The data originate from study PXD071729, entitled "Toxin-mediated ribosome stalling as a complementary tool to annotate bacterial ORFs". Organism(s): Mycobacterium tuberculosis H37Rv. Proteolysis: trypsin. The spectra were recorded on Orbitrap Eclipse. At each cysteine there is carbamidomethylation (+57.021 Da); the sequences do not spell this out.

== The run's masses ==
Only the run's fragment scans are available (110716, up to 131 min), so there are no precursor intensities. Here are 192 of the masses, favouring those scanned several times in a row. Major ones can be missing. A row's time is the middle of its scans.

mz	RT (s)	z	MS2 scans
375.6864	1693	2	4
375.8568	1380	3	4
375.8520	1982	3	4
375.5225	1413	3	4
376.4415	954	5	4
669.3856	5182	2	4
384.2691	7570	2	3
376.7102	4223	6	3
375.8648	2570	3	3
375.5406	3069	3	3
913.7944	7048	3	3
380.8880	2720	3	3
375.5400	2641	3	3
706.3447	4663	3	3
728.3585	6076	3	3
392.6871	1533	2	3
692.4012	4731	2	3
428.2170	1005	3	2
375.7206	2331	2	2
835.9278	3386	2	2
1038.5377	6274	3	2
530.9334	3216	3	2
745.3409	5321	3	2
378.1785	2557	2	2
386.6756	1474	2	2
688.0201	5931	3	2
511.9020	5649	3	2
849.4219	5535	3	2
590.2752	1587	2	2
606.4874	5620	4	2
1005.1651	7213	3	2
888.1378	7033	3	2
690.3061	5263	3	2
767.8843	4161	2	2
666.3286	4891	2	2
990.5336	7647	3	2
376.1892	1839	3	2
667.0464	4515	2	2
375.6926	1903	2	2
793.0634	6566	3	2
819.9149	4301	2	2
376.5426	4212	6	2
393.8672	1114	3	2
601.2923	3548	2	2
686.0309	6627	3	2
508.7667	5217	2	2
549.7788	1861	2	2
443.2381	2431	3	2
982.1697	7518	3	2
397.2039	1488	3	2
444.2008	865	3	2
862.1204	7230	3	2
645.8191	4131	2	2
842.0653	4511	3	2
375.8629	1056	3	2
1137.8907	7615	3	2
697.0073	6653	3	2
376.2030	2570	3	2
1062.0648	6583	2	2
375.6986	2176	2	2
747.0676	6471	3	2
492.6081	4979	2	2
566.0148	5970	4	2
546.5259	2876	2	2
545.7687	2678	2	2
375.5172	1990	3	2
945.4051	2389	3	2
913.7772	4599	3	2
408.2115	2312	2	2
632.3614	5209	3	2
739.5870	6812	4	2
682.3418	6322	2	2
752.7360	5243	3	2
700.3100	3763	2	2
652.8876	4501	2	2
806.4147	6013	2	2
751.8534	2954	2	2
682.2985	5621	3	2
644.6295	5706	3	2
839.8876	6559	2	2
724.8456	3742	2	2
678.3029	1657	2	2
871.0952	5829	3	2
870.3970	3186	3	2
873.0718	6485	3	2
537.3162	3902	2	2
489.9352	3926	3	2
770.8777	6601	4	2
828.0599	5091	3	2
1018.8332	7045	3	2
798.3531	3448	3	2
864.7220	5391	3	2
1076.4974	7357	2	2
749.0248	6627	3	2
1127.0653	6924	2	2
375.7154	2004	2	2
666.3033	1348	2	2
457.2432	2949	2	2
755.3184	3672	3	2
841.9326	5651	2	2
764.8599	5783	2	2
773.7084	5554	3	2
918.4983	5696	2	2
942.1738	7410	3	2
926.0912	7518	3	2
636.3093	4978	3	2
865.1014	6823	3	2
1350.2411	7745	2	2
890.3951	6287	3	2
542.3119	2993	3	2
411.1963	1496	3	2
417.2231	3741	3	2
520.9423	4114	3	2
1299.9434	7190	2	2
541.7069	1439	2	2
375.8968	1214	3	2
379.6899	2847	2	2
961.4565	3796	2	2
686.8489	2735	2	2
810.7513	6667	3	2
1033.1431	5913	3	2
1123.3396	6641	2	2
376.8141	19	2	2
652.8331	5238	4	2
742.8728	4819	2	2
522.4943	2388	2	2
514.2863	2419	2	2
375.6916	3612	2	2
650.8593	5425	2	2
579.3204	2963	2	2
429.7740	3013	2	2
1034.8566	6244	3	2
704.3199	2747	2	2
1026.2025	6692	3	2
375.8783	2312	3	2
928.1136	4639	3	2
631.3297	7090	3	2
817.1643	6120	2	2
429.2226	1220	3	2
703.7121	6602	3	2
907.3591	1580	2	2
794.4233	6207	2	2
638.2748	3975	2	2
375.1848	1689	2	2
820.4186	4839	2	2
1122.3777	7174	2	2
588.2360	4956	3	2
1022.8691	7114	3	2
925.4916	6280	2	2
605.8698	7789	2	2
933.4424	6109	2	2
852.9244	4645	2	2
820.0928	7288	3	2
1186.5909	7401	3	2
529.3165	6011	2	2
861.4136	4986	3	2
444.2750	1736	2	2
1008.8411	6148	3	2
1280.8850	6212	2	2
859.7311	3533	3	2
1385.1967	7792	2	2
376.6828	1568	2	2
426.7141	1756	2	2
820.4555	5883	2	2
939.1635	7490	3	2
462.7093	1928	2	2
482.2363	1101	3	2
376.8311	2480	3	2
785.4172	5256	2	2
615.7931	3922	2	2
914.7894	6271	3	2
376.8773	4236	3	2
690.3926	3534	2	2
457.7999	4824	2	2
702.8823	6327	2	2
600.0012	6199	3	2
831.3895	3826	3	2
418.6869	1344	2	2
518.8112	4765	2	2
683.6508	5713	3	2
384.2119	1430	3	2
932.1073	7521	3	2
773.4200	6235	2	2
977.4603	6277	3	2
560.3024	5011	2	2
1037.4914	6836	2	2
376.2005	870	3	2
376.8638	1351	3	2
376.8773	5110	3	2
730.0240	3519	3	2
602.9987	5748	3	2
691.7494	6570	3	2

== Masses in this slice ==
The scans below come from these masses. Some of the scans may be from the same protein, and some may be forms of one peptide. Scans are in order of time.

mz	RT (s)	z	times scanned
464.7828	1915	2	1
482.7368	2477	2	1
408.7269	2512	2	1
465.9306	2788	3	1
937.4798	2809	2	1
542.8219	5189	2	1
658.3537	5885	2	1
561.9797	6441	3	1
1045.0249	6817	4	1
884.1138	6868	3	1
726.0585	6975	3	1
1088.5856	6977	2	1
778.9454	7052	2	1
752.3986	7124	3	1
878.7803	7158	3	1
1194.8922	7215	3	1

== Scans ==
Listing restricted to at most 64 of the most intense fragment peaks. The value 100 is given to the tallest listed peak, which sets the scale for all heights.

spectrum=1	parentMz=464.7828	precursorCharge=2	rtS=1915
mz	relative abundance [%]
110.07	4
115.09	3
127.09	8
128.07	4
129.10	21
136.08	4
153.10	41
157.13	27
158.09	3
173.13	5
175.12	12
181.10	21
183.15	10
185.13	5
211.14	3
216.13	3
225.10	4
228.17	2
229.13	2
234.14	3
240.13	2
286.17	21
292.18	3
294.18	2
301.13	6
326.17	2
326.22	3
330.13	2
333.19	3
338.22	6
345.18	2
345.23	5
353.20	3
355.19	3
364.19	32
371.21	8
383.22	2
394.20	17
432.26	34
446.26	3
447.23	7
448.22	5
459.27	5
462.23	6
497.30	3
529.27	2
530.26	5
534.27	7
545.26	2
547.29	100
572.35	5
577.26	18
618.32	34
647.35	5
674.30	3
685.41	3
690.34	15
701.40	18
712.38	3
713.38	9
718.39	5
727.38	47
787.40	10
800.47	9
Possible peptides:
1. KVELAAAAR, probability 0.90
Source protein: Large ribosomal subunit assembly factor BipA (typA, O06563)
Assigned peaks: 158.09 is y1-NH3, 175.12 is y1, 211.14 is b2-NH3, 228.17 is b2, 229.13 is y2-NH3, 371.21 is y4-NH3, 459.27 is y5, 572.35 is y6, 701.40 is y7, 800.47 is y8

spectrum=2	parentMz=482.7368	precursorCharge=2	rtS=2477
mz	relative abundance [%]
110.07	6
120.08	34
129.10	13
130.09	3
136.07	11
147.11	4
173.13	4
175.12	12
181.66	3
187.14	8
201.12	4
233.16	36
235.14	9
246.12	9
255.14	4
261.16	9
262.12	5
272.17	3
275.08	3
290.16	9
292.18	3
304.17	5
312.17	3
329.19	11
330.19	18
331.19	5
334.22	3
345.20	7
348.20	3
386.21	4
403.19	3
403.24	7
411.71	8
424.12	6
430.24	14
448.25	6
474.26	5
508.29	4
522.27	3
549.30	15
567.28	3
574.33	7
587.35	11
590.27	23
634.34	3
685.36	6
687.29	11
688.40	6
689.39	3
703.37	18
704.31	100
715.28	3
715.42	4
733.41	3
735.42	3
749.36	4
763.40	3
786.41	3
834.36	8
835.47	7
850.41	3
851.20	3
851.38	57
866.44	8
Possible peptides:
1. IFNCTGPR, probability 0.99
Source protein: Possible GDP-mannose 4,6-dehydratase Gca (GDP-D-mannose dehydratase) (gca, O53634)
Assigned peaks: 120.08 is immonium F, 175.12 is y1, 233.16 is a2, 255.14 is y2-NH3, 261.16 is b2, 262.12 is int(FN), 272.17 is y2, 275.08 is int(NC), 312.17 is y3-NH3, 329.19 is y3, 430.24 is y4, 590.27 is y5, 687.29 is y6-NH3, 704.31 is y6, 834.36 is y7-NH3, 851.38 is y7

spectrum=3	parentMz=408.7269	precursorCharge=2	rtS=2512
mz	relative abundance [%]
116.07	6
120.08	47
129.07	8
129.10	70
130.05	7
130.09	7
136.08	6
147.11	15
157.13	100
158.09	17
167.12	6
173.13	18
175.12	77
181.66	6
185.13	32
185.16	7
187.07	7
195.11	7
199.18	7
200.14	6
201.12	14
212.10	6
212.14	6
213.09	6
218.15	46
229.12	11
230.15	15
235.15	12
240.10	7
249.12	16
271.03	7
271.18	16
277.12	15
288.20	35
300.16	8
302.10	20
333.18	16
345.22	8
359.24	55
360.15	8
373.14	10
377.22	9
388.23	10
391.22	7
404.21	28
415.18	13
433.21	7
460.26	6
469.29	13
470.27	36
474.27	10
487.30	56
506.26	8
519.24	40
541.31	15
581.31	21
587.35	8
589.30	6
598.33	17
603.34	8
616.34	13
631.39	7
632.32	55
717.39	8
Possible peptides:
1. ALLDADAK, probability 0.99
Source protein: Phosphoglycerate kinase (pgk, P9WID1)
Assigned peaks: 129.10 is y1-H2O, 130.09 is y1-NH3, 147.11 is y1, 157.13 is a2, 167.12 is b2-H2O, 185.13 is b2, 200.14 is y2-H2O, 201.12 is y2-NH3, 218.15 is y2, 300.16 is int(LDA), 302.10 is int(DAD), 333.18 is y3, 373.14 is int(DADA), 404.21 is y4, 415.18 is int(LDAD), 519.24 is y5, 632.32 is y6
Further peaks fit a co-eluting peptide: TKFETEQALR [z=3] - 175.12 is y1, 230.15 is b2, 288.20 is y2, 359.24 is y3, 377.22 is b3, 487.30 is y4, 506.26 is b4, 616.34 is y5, 717.39 is y6

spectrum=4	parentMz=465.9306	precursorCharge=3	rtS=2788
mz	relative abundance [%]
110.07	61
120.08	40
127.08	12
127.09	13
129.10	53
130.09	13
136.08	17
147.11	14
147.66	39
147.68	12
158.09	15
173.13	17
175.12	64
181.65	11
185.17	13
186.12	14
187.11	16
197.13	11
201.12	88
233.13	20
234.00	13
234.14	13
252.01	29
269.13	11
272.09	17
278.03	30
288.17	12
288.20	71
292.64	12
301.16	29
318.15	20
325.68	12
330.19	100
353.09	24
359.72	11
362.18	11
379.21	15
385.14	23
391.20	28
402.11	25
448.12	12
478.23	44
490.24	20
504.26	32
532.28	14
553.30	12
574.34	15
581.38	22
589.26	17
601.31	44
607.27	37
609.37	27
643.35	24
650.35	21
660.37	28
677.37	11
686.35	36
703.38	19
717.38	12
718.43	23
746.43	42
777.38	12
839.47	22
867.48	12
Possible peptides:
1. ELRPLHPYGVSK, probability 0.99
Source protein: Possible GDP-mannose 4,6-dehydratase Gca (GDP-D-mannose dehydratase) (gca, O53634)
Assigned peaks: 110.07 is immonium H, 129.10 is y1-H2O, 130.09 is y1-NH3, 136.08 is immonium Y, 147.11 is y1, 187.11 is y4-NH3(2+), 234.14 is y2, 325.68 is y6(2+), 532.28 is b9(2+), 553.30 is y5, 581.38 is a5, 609.37 is b5, 650.35 is y6, 746.43 is b6
Further peaks fit a co-eluting peptide: QLHQLGLESSER [z=3] - 175.12 is y1, 379.21 is b3, 478.23 is y4, 607.27 is y5, 677.37 is b6, 777.38 is y7

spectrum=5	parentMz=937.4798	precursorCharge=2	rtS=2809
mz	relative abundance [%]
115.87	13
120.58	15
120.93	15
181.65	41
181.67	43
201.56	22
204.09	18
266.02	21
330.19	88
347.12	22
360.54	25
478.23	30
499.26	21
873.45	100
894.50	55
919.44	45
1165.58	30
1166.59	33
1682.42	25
Possible peptides: unassigned

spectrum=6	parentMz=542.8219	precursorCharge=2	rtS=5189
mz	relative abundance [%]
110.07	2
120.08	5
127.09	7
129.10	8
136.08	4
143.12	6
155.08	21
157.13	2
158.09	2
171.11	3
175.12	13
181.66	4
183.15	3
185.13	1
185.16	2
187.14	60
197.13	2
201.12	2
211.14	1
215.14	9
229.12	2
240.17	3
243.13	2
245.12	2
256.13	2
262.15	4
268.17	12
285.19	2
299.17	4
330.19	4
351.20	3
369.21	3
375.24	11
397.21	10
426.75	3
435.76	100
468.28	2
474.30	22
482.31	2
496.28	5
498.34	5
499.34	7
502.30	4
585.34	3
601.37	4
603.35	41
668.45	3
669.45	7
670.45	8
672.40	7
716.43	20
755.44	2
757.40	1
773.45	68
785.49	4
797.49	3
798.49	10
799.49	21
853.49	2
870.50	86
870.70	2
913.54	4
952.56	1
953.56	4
Possible peptides:
1. TLPGIEVLSR, probability 0.99
Source protein: Phosphoglycerate kinase (pgk, P9WID1)
Assigned peaks: 127.09 is int(PG-CO), 143.12 is int(GI-CO), 155.08 is int(PG), 158.09 is y1-NH3, 171.11 is int(GI), 175.12 is y1, 183.15 is int(LP-CO), 187.14 is a2, 197.13 is b2-H2O, 201.12 is int(LS), 211.14 is int(LP), 215.14 is b2, 229.12 is int(EV), 243.13 is int(IE), 245.12 is y2-NH3, 262.15 is y2, 268.17 is int(LPG), 351.20 is b4-H2O, 369.21 is b4, 375.24 is y3, 397.21 is int(PGIE), 426.75 is y8-H2O(2+), 435.76 is y8(2+), 474.30 is y4, 496.28 is int(PGIEV), 585.34 is y5-H2O, 603.35 is y5, 716.43 is y6, 755.44 is y7-H2O, 773.45 is y7, 870.50 is y8

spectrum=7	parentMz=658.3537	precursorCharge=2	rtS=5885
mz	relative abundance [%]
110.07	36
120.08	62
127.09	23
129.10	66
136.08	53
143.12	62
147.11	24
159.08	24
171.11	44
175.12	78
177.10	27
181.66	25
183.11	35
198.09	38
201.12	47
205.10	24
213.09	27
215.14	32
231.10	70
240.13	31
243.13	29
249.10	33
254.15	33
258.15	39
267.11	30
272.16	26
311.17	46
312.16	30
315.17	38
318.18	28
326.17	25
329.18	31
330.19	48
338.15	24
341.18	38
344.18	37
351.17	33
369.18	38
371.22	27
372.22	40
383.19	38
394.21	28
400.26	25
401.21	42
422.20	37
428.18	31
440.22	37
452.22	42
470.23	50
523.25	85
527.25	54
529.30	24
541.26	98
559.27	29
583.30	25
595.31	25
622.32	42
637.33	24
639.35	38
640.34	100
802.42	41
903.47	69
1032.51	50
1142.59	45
Possible peptides:
1. GLLETYHDVLR, probability 0.99
Source protein: Phosphoglycerate kinase (pgk, P9WID1)
Assigned peaks: 110.07 is immonium H, 136.08 is immonium Y, 143.12 is a2, 171.11 is b2, 175.12 is y1, 344.18 is int(LET), 622.32 is y5-NH3, 639.35 is y5, 802.42 is y6, 903.47 is y7, 1032.51 is y8

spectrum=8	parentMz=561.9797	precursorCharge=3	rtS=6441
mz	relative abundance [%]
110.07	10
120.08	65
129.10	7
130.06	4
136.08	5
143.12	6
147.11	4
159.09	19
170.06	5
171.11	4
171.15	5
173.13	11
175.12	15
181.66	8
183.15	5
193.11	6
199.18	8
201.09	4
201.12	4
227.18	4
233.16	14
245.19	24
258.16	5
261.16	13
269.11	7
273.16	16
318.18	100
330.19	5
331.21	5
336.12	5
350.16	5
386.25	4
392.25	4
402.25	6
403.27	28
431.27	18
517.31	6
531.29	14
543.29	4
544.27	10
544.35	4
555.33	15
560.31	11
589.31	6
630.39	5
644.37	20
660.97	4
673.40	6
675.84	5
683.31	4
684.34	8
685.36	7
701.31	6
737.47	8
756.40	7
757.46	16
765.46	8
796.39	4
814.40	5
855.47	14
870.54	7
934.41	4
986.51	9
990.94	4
Possible peptides:
1. AEGLTGGDILLLENIR, probability 0.90
Source protein: Phosphoglycerate kinase (pgk, P9WID1)
Assigned peaks: 175.12 is y1, 201.09 is b2, 402.25 is y3, 531.29 is y4, 644.37 is y5, 701.31 is b8, 757.46 is y6, 796.39 is b9-H2O, 814.40 is b9, 870.54 is y7

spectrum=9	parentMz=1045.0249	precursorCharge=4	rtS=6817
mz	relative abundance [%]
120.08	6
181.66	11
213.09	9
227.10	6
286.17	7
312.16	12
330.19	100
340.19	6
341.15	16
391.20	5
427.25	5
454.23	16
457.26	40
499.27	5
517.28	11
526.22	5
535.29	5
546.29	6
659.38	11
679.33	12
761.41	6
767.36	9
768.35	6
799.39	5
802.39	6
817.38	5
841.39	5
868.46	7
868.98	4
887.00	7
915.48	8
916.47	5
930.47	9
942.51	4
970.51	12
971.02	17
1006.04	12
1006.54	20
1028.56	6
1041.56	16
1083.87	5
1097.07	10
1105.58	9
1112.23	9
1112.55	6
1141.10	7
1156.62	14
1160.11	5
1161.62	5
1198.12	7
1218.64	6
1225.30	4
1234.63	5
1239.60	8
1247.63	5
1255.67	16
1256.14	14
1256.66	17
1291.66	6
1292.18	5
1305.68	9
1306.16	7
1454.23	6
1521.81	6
Possible peptides:
1. ESIFPGGELPSEPDIVDNAQAAGFTIEHVQLLQQHYAR, probability 0.90
Source protein: Mycolic acid methyltransferase MmaA1 (mmaA1, P9WPB1)
Assigned peaks: 120.08 is immonium F, 312.16 is b3-H2O, 340.19 is int(ELP), 341.15 is int(PGGE), 454.23 is int(PGGEL), 546.29 is y4, 761.41 is y12(2+), 802.39 is y6, 817.38 is b8, 868.46 is y14(2+), 915.48 is y7, 930.47 is b9, 970.51 is y16(2+), 1006.04 is y17(2+), 1006.54 is y17(2+)+i, 1028.56 is y8, 1041.56 is y18(2+), 1097.07 is y19-NH3(2+), 1105.58 is y19(2+), 1141.10 is y20(2+), 1156.62 is y9, 1198.12 is y21(2+), 1255.67 is y10, 1521.81 is y12

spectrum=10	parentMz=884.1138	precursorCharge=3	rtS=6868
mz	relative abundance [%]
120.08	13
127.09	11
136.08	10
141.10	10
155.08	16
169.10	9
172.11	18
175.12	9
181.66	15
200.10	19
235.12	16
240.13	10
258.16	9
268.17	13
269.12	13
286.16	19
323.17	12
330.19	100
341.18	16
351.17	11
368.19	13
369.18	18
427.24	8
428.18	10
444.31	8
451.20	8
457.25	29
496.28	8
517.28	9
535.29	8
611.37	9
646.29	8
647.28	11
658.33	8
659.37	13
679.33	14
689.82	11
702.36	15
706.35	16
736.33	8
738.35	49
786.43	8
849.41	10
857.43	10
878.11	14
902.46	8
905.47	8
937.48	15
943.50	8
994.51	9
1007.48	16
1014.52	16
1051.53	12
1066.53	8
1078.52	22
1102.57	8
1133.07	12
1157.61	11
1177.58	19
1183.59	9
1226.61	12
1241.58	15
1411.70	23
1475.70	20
Possible peptides:
1. QASVYDIATLLPHYAGTLVADEM[Oxidation]R, probability 0.99
Source protein: Phosphoglycerate kinase (pgk, P9WID1)
Assigned peaks: 136.08 is immonium Y, 172.11 is a2, 175.12 is y1, 200.10 is b2, 269.12 is b3-H2O, 368.19 is b4-H2O, 369.18 is b4-NH3, 451.20 is y3, 646.29 is b6-H2O, 689.82 is y12(2+), 706.35 is y13-CH4SO(2+), 736.33 is y6, 738.35 is y13(2+), 849.41 is y7, 878.11 is parent-H2O(3+), 937.48 is y17(2+), 1007.48 is y9, 1014.52 is y10-CH4SO, 1051.53 is y19(2+), 1078.52 is y10, 1133.07 is y20(2+), 1157.61 is b11-H2O, 1177.58 is y11-CH4SO, 1241.58 is y11, 1411.70 is y13-CH4SO, 1475.70 is y13

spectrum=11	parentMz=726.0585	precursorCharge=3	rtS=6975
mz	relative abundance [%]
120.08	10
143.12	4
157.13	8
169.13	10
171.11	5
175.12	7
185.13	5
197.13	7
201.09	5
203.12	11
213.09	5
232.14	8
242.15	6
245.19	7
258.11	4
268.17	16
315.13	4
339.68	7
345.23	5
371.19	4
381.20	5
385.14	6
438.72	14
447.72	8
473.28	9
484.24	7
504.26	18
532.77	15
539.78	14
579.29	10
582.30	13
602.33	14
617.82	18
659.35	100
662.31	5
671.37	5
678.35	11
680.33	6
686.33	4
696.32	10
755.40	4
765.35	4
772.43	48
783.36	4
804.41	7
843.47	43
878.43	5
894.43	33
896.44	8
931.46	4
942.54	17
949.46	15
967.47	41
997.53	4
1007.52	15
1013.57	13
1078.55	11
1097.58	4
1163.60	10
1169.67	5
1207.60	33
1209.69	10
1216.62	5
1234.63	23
Possible peptides:
1. DGPDPTLSLAPVAVALGEQLGR, probability 0.99
Source protein: Phosphoglycerate kinase (pgk, P9WID1)
Assigned peaks: 143.12 is int(VA-CO), 157.13 is int(LA-CO), 169.13 is int(PV-CO), 171.11 is int(VA), 175.12 is y1, 185.13 is int(LA), 197.13 is int(PV), 213.09 is int(PD), 232.14 is y2, 242.15 is int(QL), 258.11 is int(EQ), 268.17 is int(APV), 315.13 is int(GEQ), 345.23 is y3, 371.19 is int(EQL), 385.14 is b4, 473.28 is y4, 602.33 is y5, 659.35 is y6, 696.32 is b7, 755.40 is y7-NH3, 765.35 is b8-H2O, 772.43 is y7, 783.36 is b8, 843.47 is y8, 878.43 is b9-H2O, 896.44 is b9, 942.54 is y9, 949.46 is b10-H2O, 967.47 is b10, 1013.57 is y10, 1163.60 is b12, 1209.69 is y12, 1216.62 is b13-H2O, 1234.63 is b13
Further peaks fit a co-eluting peptide: HGADVVVTDLAELL [z=2] - 245.19 is y2, 579.29 is b6, 678.35 is b7, 894.43 is b9, 1007.52 is b10, 1078.55 is b11, 1207.60 is b12

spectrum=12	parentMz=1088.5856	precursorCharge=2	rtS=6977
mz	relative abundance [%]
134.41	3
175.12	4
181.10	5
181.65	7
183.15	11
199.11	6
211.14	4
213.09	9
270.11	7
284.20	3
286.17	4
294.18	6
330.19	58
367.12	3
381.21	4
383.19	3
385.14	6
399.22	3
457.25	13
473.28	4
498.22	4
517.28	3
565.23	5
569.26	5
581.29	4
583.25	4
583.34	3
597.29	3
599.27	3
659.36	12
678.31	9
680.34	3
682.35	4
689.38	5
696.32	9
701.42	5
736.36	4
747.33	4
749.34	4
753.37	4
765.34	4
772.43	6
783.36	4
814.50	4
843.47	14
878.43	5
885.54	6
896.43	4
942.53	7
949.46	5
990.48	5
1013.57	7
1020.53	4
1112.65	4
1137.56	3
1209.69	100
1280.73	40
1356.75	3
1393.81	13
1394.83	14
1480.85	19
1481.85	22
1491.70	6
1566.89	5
The same neutral mass as scan 11, at another charge and at about the same time. Recurring here: that scan's y1, y4, y6, y7, y8, y9, y10 and y12.
Possible peptides:
1. DGPDPTLSLAPVAVALGEQLGR, probability 0.99
Source protein: Phosphoglycerate kinase (pgk, P9WID1)
Assigned peaks: 175.12 is y1, 181.10 is int(PT-H2O), 199.11 is int(PT), 213.09 is int(PD), 270.11 is b3, 284.20 is int(VAL), 367.12 is b4-H2O, 385.14 is b4, 399.22 is int(PTLS), 473.28 is y4, 565.23 is b6-H2O, 583.25 is b6, 583.34 is int(PTLSLA), 659.36 is y6, 678.31 is b7-H2O, 696.32 is b7, 765.34 is b8-H2O, 772.43 is y7, 783.36 is b8, 843.47 is y8, 878.43 is b9-H2O, 896.43 is b9, 942.53 is y9, 949.46 is b10-H2O, 1013.57 is y10, 1112.65 is y11, 1209.69 is y12, 1280.73 is y13, 1393.81 is y14, 1480.85 is y15, 1481.85 is y15+i

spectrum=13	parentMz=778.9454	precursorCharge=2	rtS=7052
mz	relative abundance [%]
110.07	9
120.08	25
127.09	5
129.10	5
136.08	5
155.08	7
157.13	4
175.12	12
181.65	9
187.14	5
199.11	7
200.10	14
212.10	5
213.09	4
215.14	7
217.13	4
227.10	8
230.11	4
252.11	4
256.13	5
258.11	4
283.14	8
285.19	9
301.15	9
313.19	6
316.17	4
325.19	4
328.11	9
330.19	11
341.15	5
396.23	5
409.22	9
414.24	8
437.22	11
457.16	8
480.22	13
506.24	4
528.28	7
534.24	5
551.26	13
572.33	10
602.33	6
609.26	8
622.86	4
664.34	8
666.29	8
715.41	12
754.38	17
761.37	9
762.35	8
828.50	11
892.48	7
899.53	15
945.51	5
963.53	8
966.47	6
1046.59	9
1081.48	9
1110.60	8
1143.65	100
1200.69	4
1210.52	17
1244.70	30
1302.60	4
Possible peptides:
1. AGAITPFALLQLADR, probability 0.99
Source protein: Large ribosomal subunit assembly factor BipA (typA, O06563)
Assigned peaks: 120.08 is immonium F, 175.12 is y1, 187.14 is int(IT-CO), 199.11 is int(TP), 200.10 is b3, 215.14 is int(IT), 285.19 is a4, 313.19 is b4, 316.17 is int(PFA), 396.23 is b5-H2O, 414.24 is b5, 572.33 is y10(2+), 602.33 is y5, 622.86 is y11(2+), 715.41 is y6, 828.50 is y7, 899.53 is y8, 1143.65 is y10, 1244.70 is y11

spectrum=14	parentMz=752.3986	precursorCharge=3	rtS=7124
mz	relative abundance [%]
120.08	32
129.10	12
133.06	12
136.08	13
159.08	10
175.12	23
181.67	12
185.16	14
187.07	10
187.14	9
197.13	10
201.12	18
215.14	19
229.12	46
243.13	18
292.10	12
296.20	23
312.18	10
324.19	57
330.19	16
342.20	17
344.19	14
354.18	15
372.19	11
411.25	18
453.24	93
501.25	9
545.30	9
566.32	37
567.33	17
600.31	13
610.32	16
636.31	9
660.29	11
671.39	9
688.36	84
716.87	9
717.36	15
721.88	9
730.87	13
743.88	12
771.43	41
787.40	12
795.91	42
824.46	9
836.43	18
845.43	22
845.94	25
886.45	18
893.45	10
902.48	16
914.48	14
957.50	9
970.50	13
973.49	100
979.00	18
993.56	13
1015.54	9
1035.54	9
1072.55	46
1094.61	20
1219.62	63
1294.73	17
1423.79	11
Possible peptides:
1. [Gln->pyro-Glu]-QLVELVGTGGVFVSDGFGVVHR, probability 0.99
Source protein: Phosphoglycerate kinase (pgk, P9WID1)
Assigned peaks: 120.08 is immonium F, 159.08 is int(GT), 175.12 is y1, 197.13 is a2, 201.12 is int(VE-CO), 215.14 is int(EL-CO), 229.12 is int(VE), 243.13 is int(EL), 296.20 is a3, 312.18 is y2, 324.19 is b3, 342.20 is int(LVE), 411.25 is y3, 453.24 is b4, 566.32 is b5, 567.33 is y5, 610.32 is y11(2+), 688.36 is y13(2+), 716.87 is y14(2+), 717.36 is y14(2+)+i, 771.43 is y7, 787.40 is y16-NH3(2+), 795.91 is y16(2+), 836.43 is y17-H2O(2+), 845.43 is y17(2+), 886.45 is y8, 957.50 is y19-H2O(2+), 973.49 is y9, 1072.55 is y10, 1219.62 is y11

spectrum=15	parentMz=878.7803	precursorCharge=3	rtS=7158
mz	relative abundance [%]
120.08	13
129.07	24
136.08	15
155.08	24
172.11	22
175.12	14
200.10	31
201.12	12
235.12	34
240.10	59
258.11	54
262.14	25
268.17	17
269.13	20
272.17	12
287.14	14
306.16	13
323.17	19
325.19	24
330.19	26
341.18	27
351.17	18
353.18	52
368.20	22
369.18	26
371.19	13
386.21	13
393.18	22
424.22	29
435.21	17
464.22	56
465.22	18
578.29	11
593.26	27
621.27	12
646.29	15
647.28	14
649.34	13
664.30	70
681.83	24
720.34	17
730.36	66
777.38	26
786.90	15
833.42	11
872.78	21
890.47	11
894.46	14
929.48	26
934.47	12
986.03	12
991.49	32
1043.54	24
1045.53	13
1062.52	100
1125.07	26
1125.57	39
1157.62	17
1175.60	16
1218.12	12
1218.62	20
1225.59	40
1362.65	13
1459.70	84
Compared with scan 10, the neutral mass is about 16.00 Da lighter. Recurring here: that scan's b2 and y1. Shifted by that mass: that scan's y3 to 435.21, y6 to 720.34, y7 to 833.42, y9 to 991.49, y10 to 1062.52.
Possible peptides:
1. QASVYDIATLLPHYAGTLVADEMR, probability 0.99
Source protein: Phosphoglycerate kinase (pgk, P9WID1)
Assigned peaks: 129.07 is int(AG), 136.08 is immonium Y, 172.11 is a2, 175.12 is y1, 200.10 is b2, 235.12 is int(PH), 269.13 is b3-H2O, 287.14 is b3, 306.16 is y2, 368.20 is b4-H2O, 369.18 is b4-NH3, 386.21 is b4, 435.21 is y3, 621.27 is y5, 646.29 is b6-H2O, 647.28 is b6-NH3, 664.30 is b6, 681.83 is y12(2+), 720.34 is y6, 730.36 is y13(2+), 777.38 is b7, 786.90 is b14(2+), 833.42 is y7, 872.78 is parent-H2O(3+), 929.48 is y17(2+), 934.47 is y8, 986.03 is y18(2+), 991.49 is y9, 1043.54 is y19(2+), 1045.53 is b10-NH3, 1062.52 is y10, 1125.07 is y20(2+), 1125.57 is y20(2+)+i, 1157.62 is b11-H2O, 1218.12 is y22(2+), 1218.62 is y22(2+)+i, 1225.59 is y11, 1362.65 is y12, 1459.70 is y13

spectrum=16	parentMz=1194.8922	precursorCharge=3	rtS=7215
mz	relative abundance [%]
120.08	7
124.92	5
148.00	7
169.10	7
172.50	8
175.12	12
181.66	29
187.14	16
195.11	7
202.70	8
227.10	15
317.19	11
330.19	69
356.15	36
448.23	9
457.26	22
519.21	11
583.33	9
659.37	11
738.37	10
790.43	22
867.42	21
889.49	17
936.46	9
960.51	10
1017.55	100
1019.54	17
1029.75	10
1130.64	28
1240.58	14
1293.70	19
Possible peptides:
1. TIDGTLHEPFESMTVDCPEEYIGAVTQLMAAR at M+1, probability 0.90
Source protein: Large ribosomal subunit assembly factor BipA (typA, O06563)
Assigned peaks: 120.08 is immonium F, 175.12 is y1, 187.14 is a2, 227.10 is int(EP), 317.19 is y3, 356.15 is int(PEE), 448.23 is y4, 519.21 is int(PEEY), 738.37 is b7, 790.43 is y7, 867.42 is b8, 889.49 is y8, 960.51 is y9, 1017.55 is y10, 1130.64 is y11, 1240.58 is b11, 1293.70 is y12

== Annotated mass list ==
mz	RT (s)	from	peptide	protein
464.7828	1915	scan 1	KVELAAAAR	typA
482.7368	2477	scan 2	IFNCTGPR	gca
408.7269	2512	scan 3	ALLDADAK	pgk
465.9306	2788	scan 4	ELRPLHPYGVSK	gca
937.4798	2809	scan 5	not assigned	-
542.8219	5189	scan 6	TLPGIEVLSR	pgk
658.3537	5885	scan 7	GLLETYHDVLR	pgk
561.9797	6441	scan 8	AEGLTGGDILLLENIR	pgk
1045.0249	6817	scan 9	ESIFPGGELPSEPDIVDNAQAAGFTIEHVQLLQQHYAR	mmaA1
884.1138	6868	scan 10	QASVYDIATLLPHYAGTLVADEM[Oxidation]R	pgk
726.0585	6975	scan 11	DGPDPTLSLAPVAVALGEQLGR	pgk
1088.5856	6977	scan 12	DGPDPTLSLAPVAVALGEQLGR	pgk
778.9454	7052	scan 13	AGAITPFALLQLADR	typA
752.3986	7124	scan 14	[Gln->pyro-Glu]-QLVELVGTGGVFVSDGFGVVHR	pgk
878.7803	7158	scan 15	QASVYDIATLLPHYAGTLVADEMR	pgk
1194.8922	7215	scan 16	TIDGTLHEPFESMTVDCPEEYIGAVTQLMAAR at M+1	typA

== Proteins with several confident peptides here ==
- Scans 1, 13 and 16: 3 peptides of Large ribosomal subunit assembly factor BipA (typA, O06563). These scans cover residues 412-443, 513-527 and 609-617 of its 628 residues.
- Scans 2 and 4: 2 peptides of Possible GDP-mannose 4,6-dehydratase Gca (GDP-D-mannose dehydratase) (gca, O53634). These scans cover residues 135-146 and 169-176 of its 318 residues.
- Scans 3, 6, 7, 8, 10, 11, 12, 14 and 15: 7 peptides of Phosphoglycerate kinase (pgk, P9WID1). These scans cover residues 50-57, 69-90, 107-122, 141-162, 164-187, 259-269 and 395-404 of its 412 residues.